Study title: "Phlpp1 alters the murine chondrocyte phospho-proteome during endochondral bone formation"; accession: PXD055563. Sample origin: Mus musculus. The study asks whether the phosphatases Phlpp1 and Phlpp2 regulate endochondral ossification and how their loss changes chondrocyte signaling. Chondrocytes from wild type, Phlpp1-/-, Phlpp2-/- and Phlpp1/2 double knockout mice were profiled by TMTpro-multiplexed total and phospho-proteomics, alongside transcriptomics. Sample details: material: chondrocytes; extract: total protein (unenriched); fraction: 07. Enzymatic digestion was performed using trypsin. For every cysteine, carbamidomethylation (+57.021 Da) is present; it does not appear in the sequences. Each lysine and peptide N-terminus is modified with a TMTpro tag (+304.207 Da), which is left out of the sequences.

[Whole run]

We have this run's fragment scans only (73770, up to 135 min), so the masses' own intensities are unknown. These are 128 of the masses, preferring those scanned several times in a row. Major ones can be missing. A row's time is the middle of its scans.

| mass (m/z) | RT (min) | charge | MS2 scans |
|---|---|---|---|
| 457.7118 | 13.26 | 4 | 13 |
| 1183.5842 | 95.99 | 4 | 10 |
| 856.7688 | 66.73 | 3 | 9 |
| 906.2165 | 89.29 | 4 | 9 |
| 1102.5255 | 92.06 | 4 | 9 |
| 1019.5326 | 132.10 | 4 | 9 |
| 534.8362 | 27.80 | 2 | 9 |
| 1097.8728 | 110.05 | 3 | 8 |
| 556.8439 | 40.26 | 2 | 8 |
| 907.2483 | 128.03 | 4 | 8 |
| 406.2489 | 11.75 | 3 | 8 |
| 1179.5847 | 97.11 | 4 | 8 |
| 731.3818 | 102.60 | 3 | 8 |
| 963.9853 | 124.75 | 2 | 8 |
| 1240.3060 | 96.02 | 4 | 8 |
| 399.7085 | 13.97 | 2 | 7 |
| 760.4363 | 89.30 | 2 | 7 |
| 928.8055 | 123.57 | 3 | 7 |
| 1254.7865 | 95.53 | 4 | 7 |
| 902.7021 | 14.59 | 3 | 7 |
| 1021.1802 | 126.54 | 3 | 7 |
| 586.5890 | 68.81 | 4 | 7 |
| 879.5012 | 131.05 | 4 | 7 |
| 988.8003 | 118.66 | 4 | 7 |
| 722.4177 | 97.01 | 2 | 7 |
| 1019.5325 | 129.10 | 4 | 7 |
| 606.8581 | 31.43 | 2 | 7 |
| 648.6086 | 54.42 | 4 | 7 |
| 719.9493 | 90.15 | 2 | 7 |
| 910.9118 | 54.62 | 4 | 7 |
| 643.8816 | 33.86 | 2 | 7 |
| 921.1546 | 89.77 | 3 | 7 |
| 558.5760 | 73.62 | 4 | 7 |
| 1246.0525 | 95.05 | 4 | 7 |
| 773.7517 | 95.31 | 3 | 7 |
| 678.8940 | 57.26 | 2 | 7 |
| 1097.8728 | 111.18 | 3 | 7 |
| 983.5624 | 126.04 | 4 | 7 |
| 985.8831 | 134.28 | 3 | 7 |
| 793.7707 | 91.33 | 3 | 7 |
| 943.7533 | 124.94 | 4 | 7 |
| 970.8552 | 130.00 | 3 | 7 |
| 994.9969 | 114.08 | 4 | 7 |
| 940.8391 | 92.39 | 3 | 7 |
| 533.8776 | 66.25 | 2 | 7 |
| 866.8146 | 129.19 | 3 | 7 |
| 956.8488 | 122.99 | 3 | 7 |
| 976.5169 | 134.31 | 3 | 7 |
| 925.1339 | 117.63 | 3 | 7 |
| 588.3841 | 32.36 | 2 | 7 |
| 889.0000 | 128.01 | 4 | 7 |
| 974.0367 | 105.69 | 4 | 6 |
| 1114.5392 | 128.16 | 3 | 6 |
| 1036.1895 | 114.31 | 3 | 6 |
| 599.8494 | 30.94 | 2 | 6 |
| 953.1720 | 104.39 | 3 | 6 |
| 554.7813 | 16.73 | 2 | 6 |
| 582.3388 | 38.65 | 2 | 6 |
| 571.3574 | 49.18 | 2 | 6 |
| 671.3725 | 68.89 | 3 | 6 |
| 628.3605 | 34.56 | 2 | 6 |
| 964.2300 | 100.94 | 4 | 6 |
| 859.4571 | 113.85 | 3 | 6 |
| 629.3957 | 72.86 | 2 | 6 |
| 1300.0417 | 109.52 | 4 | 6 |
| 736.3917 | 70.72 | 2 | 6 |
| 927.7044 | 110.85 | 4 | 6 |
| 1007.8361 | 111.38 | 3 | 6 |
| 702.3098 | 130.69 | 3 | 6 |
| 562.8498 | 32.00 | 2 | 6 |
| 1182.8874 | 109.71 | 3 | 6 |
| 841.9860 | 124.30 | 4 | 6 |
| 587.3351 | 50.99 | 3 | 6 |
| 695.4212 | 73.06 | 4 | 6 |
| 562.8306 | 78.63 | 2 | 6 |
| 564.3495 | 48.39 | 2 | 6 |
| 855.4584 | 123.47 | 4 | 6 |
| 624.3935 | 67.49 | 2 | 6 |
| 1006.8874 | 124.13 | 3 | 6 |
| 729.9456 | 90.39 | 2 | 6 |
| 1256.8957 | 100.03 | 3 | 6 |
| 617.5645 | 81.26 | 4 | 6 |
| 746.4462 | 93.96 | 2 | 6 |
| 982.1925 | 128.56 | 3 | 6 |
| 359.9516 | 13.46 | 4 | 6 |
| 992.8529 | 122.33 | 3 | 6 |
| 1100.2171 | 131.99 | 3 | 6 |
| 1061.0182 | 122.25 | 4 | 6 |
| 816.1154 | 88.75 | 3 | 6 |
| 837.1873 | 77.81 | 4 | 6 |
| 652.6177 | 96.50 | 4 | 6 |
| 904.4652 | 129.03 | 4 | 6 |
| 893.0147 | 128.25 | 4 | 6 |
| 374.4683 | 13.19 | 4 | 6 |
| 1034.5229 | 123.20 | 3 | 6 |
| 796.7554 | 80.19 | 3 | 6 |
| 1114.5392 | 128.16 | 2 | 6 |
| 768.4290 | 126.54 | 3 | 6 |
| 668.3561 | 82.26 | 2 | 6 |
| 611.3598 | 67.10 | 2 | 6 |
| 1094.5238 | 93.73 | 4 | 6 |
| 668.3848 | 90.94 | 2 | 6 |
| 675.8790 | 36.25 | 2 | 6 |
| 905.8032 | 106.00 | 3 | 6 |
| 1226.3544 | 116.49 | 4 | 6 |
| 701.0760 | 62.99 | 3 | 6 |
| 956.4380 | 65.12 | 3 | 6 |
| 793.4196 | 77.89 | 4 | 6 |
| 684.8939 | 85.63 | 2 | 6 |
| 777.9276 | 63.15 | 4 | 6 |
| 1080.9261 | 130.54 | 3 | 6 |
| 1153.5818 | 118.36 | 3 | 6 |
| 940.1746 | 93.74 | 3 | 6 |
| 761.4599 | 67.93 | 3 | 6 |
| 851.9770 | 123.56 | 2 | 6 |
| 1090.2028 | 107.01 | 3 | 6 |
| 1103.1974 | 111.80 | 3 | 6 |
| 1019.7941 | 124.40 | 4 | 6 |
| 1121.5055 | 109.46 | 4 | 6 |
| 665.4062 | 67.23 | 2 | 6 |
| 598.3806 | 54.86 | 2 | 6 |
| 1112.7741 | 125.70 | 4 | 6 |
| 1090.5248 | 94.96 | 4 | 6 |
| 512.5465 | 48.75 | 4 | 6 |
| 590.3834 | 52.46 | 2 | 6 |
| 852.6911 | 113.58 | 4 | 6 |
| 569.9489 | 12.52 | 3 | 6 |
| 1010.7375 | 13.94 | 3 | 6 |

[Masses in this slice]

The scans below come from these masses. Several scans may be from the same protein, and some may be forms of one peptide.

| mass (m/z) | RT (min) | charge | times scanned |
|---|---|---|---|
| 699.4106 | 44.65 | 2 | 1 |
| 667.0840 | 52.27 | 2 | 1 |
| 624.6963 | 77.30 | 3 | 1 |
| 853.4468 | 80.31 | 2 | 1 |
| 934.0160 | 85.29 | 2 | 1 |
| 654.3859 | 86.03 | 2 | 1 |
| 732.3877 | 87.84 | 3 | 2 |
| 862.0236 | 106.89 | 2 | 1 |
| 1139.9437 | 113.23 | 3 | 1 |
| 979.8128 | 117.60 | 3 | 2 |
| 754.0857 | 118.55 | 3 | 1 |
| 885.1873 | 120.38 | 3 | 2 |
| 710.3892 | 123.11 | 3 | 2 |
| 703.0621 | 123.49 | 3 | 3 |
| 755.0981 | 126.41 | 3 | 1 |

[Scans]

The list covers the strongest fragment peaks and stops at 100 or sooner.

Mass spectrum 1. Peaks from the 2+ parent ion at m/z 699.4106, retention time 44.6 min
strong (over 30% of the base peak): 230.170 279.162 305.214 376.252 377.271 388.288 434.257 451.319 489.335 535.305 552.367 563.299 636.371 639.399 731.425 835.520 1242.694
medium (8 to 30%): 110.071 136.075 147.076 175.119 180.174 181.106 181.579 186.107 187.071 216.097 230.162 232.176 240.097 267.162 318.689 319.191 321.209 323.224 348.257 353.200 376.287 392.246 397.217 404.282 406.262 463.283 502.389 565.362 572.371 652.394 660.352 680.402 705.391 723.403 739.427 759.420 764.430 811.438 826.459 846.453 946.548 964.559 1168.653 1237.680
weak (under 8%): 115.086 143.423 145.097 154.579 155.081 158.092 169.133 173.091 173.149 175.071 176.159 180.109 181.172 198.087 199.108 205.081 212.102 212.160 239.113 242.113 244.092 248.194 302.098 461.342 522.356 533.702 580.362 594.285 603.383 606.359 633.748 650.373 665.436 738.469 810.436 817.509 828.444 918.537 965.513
ID: EEPVSTK 0.99
Peak annotations:
305.214: whole tag
406.262: a1
434.257: b1
451.319: y1
535.305: a2
552.367: y2
563.299: b2
639.399: y3
660.352: b3
731.425: a4
738.469: y4
759.420: b4
817.509: y5-H2O
828.444: b5-H2O
835.520: y5
846.453: b5
946.548: y6-H2O
964.559: y6

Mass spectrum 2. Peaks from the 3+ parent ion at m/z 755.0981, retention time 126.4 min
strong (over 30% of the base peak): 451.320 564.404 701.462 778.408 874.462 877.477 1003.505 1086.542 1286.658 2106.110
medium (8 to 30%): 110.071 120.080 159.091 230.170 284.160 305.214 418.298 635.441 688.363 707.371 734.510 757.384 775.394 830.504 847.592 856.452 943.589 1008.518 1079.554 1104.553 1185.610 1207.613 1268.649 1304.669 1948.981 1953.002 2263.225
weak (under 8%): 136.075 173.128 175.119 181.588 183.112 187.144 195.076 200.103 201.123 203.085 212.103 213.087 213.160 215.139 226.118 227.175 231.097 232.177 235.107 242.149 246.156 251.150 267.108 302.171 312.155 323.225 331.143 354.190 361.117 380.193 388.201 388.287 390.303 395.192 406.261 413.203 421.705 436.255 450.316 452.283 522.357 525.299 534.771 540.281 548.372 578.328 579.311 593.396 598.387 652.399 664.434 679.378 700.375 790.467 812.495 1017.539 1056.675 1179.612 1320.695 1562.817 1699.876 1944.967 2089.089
ID: LCEAVMAQILEHLK 0.99
Peak annotations:
110.071: imm. H
200.103: internal-AQ
203.085: internal-MA
227.175: internal-IL
242.149: internal-QI
251.150: internal-HL
267.108: internal-EH
305.214: whole tag
331.143: internal-MAQ
361.117: internal-CEA
380.193: internal-LEH
390.303: a1
418.298: b1
451.320: y1
564.404: y2
578.328: b2
679.378: a3
701.462: y3
707.371: b3
778.408: b4
812.495: y4-H2O
830.504: y4
877.477: b5
943.589: y5
1008.518: b6
1056.675: y6
1079.554: b7
1179.612: a8
1207.613: b8
1320.695: b9
1562.817: b11
1699.876: b12
Probable second peptide in the scan: GYYSVETVTLLVALK (3+, m/z 755.45): b2 525.299, y3 635.441, b3 688.363, y4 734.510, b4 775.394, y5 847.592, b5 874.462, b6 1003.505, b7 1104.553, b9 1304.669

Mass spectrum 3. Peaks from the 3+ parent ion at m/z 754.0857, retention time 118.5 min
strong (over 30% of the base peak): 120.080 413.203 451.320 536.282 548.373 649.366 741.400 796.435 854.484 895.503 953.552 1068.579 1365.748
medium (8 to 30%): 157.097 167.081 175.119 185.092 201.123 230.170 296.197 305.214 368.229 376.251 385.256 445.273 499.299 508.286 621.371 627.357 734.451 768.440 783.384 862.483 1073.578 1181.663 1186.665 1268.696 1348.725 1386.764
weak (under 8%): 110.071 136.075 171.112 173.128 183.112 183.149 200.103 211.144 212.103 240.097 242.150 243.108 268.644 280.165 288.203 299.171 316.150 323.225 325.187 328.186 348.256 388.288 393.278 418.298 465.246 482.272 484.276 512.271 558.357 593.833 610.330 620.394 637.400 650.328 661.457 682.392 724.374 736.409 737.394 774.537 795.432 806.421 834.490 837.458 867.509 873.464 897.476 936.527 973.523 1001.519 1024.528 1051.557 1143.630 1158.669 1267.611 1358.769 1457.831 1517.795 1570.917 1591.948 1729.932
ID: ACLFVPSIDVLNQNPLR 0.99
Peak annotations:
120.080: imm. F
157.097: internal-PS-CO
167.081: internal-PS-H2O
173.128: internal-SI-CO
175.119: y1
183.112: internal-SI-H2O
183.149: internal-PL-CO
185.092: internal-PS
201.123: internal-SI
211.144: internal-PL
212.103: internal-NP
243.108: internal-NQ
288.203: y2
305.214: whole tag
316.150: internal-SID
325.187: internal-NPL
328.186: internal-IDV
348.256: a1
368.229: y3-NH3
376.251: b1
385.256: y3
413.203: internal-PSID
482.272: y4-NH3
499.299: y4
508.286: a2
512.271: internal-PSIDV
536.282: b2
610.330: y5-NH3
621.371: a3
627.357: y5
649.366: b3
724.374: y6-NH3
741.400: y6
768.440: a4
796.435: b4
837.458: y7-NH3
854.484: y7
867.509: a5
895.503: b5
936.527: y8-NH3
953.552: y8
1051.557: y9-NH3
1068.579: y9
1181.663: y10
1268.696: y11
1348.725: y12-NH3
1365.748: y12

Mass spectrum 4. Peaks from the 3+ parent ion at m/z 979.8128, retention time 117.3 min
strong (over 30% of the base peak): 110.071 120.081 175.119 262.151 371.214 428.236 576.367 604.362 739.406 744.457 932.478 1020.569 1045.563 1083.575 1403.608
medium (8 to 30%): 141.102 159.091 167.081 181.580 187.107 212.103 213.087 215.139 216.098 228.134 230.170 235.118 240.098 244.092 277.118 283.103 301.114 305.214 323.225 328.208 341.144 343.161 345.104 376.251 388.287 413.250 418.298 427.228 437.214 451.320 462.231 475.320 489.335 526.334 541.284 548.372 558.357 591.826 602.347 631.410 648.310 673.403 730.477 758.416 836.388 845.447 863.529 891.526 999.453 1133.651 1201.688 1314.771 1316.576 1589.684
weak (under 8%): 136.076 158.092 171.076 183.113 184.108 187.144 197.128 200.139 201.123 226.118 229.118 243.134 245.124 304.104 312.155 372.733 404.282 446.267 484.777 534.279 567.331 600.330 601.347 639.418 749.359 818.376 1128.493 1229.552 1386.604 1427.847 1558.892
ID: ALSPAFELSQWSSTEYSTWAESR 0.99
Peak annotations:
120.081: imm. F
136.076: imm. Y
158.092: y1-NH3
159.091: imm. W
175.119: y1
245.124: y2-NH3
262.151: y2
305.214: whole tag
376.251: b1
462.231: y4
489.335: b2
548.372: a3
558.357: b3-H2O
576.367: b3
648.310: y5
744.457: b5
749.359: y6
818.376: y7-H2O
836.388: y7
863.529: a6
891.526: b6
999.453: y8
1020.569: b7
1128.493: y9
1133.651: b8
1229.552: y10
1316.576: y11
1403.608: y12
1589.684: y13

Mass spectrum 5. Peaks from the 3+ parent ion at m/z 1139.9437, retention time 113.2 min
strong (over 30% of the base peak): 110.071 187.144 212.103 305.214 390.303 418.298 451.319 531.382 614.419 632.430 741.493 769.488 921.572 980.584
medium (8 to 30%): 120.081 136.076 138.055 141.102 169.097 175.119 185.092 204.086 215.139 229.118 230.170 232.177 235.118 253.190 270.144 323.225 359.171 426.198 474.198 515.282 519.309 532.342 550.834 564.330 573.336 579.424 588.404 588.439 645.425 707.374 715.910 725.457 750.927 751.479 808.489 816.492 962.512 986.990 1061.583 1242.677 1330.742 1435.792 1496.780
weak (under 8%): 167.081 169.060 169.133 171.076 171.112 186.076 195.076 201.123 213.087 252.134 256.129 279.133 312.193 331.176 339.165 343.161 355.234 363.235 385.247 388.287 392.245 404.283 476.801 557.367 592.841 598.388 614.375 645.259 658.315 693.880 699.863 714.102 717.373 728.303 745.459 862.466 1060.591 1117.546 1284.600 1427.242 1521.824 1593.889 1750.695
ID: LNLYLHSGQVALAN(+0.98)QCLSQADAFFK 0.50 or LNLYLHSGQVALANQCLSQ(+0.98)ADAFFK 0.20 or LNLYLHSGQVALANQ(+0.98)CLSQADAFFK 0.10 or LNLYLHSGQVALANQCLSQADAFFK via the M+1 peak 0.05 or none of these 0.15
A deamidated peptide is hard to tell from a heavier isotope of the unmodified one.
Peak annotations (first sequence):
110.071: imm. H
120.081: imm. F
136.076: imm. Y
305.214: whole tag
355.234: internal-VALA
390.303: a1
418.298: b1
451.319: y1
532.342: b2
564.330: b7-H2O++
573.336: b7++
592.841: b8-H2O++
598.388: y2
645.425: b3
745.459: y3
750.927: b11++
808.489: b4
816.492: y4
921.572: b5
1330.742: b9

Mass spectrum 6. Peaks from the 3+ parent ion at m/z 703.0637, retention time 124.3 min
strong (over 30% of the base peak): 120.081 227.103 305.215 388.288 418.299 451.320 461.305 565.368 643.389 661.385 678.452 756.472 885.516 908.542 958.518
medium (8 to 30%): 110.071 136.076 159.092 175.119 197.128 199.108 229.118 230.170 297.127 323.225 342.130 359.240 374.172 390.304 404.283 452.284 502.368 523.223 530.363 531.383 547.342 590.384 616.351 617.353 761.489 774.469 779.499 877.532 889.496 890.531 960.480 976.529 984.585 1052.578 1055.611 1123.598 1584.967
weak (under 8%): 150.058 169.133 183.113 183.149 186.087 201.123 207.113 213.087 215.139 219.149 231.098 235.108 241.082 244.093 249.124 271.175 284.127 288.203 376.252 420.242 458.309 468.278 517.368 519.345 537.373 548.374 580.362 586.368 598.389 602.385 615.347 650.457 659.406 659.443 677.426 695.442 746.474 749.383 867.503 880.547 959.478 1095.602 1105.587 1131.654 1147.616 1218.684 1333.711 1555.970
ID: LENIDSFVELGQVALR 0.99
Peak annotations:
120.081: imm. F
175.119: y1
186.087: internal-GQ
201.123: internal-ID-CO
207.113: internal-SF-CO
229.118: internal-ID
235.108: internal-SF
244.093: internal-EN
271.175: y2-NH3
288.203: y2
305.215: whole tag
359.240: y3
390.304: a1
418.299: b1
458.309: y4
519.345: a2
547.342: b2
586.368: y5
643.389: y6
661.385: b3
746.474: a4
756.472: y7
774.469: b4
867.503: y8-H2O
885.516: y8
889.496: b5
958.518: b6-H2O
976.529: b6
984.585: y9
1095.602: a7
1105.587: b7-H2O
1123.598: b7
1131.654: y10
1218.684: y11
1333.711: y12

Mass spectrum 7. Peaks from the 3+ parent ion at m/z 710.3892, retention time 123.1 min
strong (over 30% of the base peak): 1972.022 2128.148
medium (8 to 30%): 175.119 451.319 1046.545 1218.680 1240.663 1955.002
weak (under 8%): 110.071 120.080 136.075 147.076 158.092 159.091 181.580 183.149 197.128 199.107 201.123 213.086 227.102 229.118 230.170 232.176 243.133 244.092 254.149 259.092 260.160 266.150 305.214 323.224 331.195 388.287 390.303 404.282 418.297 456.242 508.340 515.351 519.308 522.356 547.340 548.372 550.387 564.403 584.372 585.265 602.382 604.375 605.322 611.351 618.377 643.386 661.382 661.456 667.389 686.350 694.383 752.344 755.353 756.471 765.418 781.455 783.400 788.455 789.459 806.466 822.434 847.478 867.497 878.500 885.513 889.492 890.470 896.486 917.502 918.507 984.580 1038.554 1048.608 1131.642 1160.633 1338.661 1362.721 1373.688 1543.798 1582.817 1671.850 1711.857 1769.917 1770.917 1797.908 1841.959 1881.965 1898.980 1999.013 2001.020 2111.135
Against scan 6, this peptide measures about 21.98 Da heavier. Recurring here: that scan's b3, y1, y6, y7, y8, y9, y10 and y11.
ID: LENIDSFVELGQVALR with a sodium ion in place of a proton (+21.982 Da) (unlocalised) 0.90
Peak annotations:
120.080: imm. F
158.092: y1-NH3
175.119: y1
305.214: whole tag
390.303: a1
418.297: b1
547.340: b2
643.386: y6
661.382: b3
756.471: y7
783.400: y14-NH3++
867.497: y8-H2O
885.513: y8
984.580: y9
1131.642: y10
1218.680: y11
1338.661: y12-NH3
1373.688: b9
1543.798: b11
1582.817: y14
1671.850: b12
1711.857: y15
1770.917: b13
1841.959: b14

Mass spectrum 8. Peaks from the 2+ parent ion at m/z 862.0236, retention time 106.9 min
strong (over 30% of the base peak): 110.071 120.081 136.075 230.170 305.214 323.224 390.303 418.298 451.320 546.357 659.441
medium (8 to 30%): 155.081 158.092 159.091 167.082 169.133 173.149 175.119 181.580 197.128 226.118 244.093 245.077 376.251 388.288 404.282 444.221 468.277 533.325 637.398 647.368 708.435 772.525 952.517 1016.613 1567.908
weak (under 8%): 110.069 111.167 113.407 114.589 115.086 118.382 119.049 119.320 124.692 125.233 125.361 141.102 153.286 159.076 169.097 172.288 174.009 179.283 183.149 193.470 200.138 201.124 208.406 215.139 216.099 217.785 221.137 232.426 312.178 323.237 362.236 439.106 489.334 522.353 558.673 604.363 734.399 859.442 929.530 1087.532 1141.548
ID: LQILNEAWK 0.80 or none of these 0.20
Peak annotations:
159.091: imm. W
305.214: whole tag
390.303: a1
418.298: b1
451.320: y1
546.357: b2
637.398: y2
659.441: b3
708.435: y3
772.525: b4

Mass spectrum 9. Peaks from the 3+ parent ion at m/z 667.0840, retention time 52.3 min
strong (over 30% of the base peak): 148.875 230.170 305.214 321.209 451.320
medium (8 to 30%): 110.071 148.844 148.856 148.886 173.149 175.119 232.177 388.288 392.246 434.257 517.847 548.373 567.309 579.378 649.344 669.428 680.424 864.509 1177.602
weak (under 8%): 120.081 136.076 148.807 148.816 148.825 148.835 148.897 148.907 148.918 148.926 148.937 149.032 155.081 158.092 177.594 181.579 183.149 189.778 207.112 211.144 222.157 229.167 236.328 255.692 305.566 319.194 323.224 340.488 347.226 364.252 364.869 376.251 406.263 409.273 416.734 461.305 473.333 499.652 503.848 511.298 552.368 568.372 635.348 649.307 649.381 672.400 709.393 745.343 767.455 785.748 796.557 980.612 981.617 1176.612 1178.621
ID: SKPLTPSTGAK 0.99
Peak annotations:
305.214: whole tag
364.252: a1
392.246: b1
451.320: y1
461.305: b3++
517.847: b4++
568.372: b5++
579.378: y3
680.424: y4
767.455: y5
796.557: a2
864.509: y6

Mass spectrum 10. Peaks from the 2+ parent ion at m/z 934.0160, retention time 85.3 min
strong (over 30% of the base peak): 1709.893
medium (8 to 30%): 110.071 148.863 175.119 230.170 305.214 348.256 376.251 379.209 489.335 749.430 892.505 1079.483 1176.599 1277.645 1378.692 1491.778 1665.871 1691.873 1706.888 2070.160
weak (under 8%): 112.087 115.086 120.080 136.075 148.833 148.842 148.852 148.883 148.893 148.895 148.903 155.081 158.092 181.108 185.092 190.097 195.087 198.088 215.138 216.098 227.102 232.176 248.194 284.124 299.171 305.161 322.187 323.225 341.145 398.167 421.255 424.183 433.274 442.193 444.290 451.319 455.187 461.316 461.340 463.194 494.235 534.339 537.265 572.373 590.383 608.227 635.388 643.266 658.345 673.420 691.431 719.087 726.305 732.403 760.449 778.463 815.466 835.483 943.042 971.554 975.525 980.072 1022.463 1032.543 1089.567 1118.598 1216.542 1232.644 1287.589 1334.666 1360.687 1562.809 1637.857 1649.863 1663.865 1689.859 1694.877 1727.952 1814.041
ID: ALTTSGGPENTLVFR 0.99
Peak annotations:
112.087: imm. R-NH3
120.080: imm. F
158.092: y1-NH3
175.119: y1
284.124: internal-GPE
305.161: y2-NH3
305.214: whole tag
322.187: y2
341.145: internal-PEN
348.256: a1
376.251: b1
398.167: internal-GPEN
421.255: y3
442.193: internal-PENT
461.340: a2
489.335: b2
534.339: y4
572.373: b3-H2O
590.383: b3
635.388: y5
673.420: b4-H2O
691.431: b4
732.403: y6-NH3
749.430: y6
760.449: b5-H2O
778.463: b5
835.483: b6
892.505: b7
971.554: b8-H2O
975.525: y8
1032.543: y9
1089.567: y10
1118.598: b9
1176.599: y11
1232.644: b10
1277.645: y12
1360.687: y13-H2O
1378.692: y13
1491.778: y14

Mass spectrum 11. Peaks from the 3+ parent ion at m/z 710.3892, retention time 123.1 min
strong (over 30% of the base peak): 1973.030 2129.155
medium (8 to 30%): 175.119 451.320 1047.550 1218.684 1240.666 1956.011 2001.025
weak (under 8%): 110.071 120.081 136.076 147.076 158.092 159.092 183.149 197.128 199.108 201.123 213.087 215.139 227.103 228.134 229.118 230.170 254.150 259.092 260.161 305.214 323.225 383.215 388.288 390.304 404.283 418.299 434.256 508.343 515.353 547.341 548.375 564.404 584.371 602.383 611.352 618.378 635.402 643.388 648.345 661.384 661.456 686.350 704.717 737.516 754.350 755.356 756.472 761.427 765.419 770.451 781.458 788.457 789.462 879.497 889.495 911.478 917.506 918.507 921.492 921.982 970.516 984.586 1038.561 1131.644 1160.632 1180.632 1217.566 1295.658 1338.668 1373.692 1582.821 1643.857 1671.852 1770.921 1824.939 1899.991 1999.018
Same precursor as scan 7 and at about the same time. Recurring here: scan 7's b13, y1, y6, y7, y9, y10, y11 and y14.
ID: LENIDSFVELGQVALR and a sodium ion in place of a proton (+21.982 Da), position not fixed by the fragments 0.90
Peak annotations:
120.081: imm. F
158.092: y1-NH3
175.119: y1
305.214: whole tag
390.304: a1
418.299: b1
434.256: y8-H2O++
547.341: b2
643.388: y6
661.384: b3
704.717: p-NH3+++
756.472: y7
911.478: b5
984.586: y9
1131.644: y10
1218.684: y11
1338.668: y12-NH3
1373.692: b9
1582.821: y14
1643.857: a12
1671.852: b12
1770.921: b13
1824.939: b14-NH3
2129.155: p

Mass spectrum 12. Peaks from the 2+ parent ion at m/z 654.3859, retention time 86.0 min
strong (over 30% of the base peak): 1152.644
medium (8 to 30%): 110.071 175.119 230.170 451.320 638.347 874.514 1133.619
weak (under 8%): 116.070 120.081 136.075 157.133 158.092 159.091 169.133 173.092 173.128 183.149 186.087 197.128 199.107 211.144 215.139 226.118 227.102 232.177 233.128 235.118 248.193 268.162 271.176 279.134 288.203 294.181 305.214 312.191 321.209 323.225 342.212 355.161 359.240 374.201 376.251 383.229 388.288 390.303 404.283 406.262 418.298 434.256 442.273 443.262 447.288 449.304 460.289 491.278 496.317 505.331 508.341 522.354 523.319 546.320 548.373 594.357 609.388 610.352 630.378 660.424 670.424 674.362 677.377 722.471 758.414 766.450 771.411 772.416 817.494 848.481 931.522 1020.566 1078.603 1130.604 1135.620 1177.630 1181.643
ID: EGFPITAIR 0.65 or EGFPITALR 0.35
These differ only by I and L, which have the same mass.
Peak annotations (first sequence):
120.081: imm. F
158.092: y1-NH3
175.119: y1
271.176: y2-NH3
288.203: y2
294.181: internal-PIT-H2O
305.214: whole tag
312.191: internal-PIT
342.212: y3-NH3
359.240: y3
383.229: internal-PITA
406.262: a1
434.256: b1
442.273: y4-H2O
443.262: y4-NH3
460.289: y4
491.278: b2
610.352: a3
638.347: b3
670.424: y6
817.494: y7
848.481: b5
874.514: y8
931.522: b6-H2O
1020.566: b7

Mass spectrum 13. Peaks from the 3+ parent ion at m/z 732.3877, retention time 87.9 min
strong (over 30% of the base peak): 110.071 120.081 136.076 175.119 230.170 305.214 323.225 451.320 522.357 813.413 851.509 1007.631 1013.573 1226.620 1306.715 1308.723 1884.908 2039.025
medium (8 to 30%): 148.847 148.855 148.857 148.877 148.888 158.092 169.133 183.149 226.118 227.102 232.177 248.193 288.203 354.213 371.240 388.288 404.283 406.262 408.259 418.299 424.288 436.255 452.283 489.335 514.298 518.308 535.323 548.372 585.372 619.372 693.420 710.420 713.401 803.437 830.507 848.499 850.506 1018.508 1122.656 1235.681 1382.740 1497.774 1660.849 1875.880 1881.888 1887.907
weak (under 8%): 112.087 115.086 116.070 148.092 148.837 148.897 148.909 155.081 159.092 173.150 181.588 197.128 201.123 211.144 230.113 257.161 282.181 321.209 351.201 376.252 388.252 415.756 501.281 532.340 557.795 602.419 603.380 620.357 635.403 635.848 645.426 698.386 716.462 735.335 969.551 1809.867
ID: MVYDMEN(+0.98)GKFPVR 0.99
Peak annotations:
112.087: imm. R-NH3
120.081: imm. F
136.076: imm. Y
158.092: y1-NH3
175.119: y1
257.161: y2-NH3
305.214: whole tag
354.213: y3-NH3
371.240: y3
408.259: a1
436.255: b1
501.281: y4-NH3
518.308: y4
535.323: b2
698.386: b3
813.413: b4
1007.631: y6
1122.656: y7
1382.740: y9
1497.774: y10

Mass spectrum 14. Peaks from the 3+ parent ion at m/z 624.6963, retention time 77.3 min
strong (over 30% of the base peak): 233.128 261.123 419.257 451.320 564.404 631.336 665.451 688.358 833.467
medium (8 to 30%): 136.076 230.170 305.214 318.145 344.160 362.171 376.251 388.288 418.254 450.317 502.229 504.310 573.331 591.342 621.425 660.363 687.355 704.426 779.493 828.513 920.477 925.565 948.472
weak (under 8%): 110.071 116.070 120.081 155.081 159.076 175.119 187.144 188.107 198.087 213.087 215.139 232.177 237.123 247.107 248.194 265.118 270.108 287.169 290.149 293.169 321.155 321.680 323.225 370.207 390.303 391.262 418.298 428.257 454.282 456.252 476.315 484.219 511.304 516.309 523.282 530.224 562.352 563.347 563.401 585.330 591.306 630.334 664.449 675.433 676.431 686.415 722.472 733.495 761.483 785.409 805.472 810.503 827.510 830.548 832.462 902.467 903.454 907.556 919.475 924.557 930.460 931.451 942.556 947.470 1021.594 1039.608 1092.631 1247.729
ID: AQSLEPYGTGLK 0.99
Peak annotations:
136.076: imm. Y
305.214: whole tag
318.145: internal-PYG
376.251: b1
451.320: y1
476.315: a2
504.310: b2
511.304: y7-H2O++
563.347: a3
564.404: y2
573.331: b3-H2O
591.342: b3
621.425: y3
676.431: a4
686.415: b4-H2O
704.426: b4
722.472: y4
761.483: y5-H2O
779.493: y5
805.472: a5
833.467: b5
942.556: y6
1021.594: y7-H2O
1039.608: y7

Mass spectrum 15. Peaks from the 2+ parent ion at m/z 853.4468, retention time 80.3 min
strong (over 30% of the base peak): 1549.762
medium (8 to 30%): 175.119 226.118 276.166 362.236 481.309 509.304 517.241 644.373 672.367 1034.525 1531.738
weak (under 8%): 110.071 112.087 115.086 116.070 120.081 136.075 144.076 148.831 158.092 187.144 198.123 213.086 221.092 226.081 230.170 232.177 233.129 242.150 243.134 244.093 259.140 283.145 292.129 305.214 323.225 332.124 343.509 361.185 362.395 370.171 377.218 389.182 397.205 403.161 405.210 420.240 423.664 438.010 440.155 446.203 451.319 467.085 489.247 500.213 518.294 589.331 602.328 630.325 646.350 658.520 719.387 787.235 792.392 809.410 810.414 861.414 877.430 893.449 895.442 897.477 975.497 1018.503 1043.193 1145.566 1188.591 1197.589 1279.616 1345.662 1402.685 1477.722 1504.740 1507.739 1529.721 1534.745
ID: GFYPQYGALETR 0.99
Peak annotations:
112.087: imm. R-NH3
120.081: imm. F
136.075: imm. Y
158.092: y1-NH3
175.119: y1
242.150: internal-GAL
259.140: y2-NH3
276.166: y2
292.129: internal-YGA
305.214: whole tag
362.236: b1
389.182: internal-YPQ
405.210: y3
446.203: internal-PQYG
481.309: a2
509.304: b2
517.241: internal-PQYGA
518.294: y4
589.331: y5
630.325: internal-PQYGAL
644.373: a3
646.350: y6
672.367: b3
792.392: y7-NH3
809.410: y7
897.477: b5
1034.525: y9
1188.591: b8
1197.589: y10

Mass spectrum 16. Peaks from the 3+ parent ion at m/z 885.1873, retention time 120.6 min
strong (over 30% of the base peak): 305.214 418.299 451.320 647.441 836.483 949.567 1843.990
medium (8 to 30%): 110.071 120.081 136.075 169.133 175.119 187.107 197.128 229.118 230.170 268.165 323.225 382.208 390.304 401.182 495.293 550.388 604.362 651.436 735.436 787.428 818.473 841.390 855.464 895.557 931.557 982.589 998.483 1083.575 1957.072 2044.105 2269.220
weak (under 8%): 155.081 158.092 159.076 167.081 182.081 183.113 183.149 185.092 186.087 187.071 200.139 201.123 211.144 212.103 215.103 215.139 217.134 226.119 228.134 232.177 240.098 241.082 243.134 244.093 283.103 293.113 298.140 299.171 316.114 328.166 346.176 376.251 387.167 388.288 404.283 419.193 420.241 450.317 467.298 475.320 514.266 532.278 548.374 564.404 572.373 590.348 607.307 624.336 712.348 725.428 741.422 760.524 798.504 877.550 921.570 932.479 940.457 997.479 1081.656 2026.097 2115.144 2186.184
ID: unknown

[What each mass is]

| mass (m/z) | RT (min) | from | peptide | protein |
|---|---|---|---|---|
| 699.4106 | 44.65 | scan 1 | EEPVSTK | Cdk13 |
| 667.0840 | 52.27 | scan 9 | SKPLTPSTGAK | Cdk13 |
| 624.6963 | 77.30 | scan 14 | AQSLEPYGTGLK | Kank2 |
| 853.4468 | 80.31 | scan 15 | GFYPQYGALETR | Kank2 |
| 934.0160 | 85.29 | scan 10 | ALTTSGGPENTLVFR | Kank2 |
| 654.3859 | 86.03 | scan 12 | EGFPITAIR (I or L uncertain) | Cdk13 (or a close relative) |
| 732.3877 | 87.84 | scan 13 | MVYDMEN(+0.98)GKFPVR | Ncstn |
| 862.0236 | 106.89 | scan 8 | LQILNEAWK (uncertain) | Vps35l, if the peptide is right |
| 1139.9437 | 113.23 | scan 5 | LNLYLHSGQVALAN(+0.98)QCLSQADAFFK (uncertain) | Vps35l |
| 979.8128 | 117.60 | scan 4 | ALSPAFELSQWSSTEYSTWAESR | Ncstn |
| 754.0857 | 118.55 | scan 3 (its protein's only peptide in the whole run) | ACLFVPSIDVLNQNPLR | Ext2 (rests on one peptide) |
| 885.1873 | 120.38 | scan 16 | no label | - |
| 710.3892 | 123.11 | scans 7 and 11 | LENIDSFVELGQVALR with a sodium ion in place of a proton (+21.982 Da) (unlocalised) | Ncstn |
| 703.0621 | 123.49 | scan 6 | LENIDSFVELGQVALR | Ncstn |
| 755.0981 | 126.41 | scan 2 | LCEAVMAQILEHLK | Vps35l |

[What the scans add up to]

- Scans 1, 9 and 12: 3 peptides of Cyclin-dependent kinase 13 (Cdk13, Q69ZA1). These scans cover residues 575-581, 584-594 and 743-751 of its 1511 residues. 1 of the peptides could also come from a close relative.
- Scans 2 and 5: 2 peptides of VPS35 endosomal protein-sorting factor-like (Vps35l, Q8BWQ6). These scans cover residues 722-746 and 863-876 of its 963 residues. Scan 8 may belong here too.
- Scans 4, 6, 7, 11 and 13: 3 peptides of Nicastrin (Ncstn, P57716). These scans cover residues 342-370 and 629-651 of its 708 residues.
- Scans 10, 14 and 15: 3 peptides of KN motif and ankyrin repeat domain-containing protein 2 (Kank2, Q8BX02). These scans cover residues 106-117 and 356-382 of its 843 residues.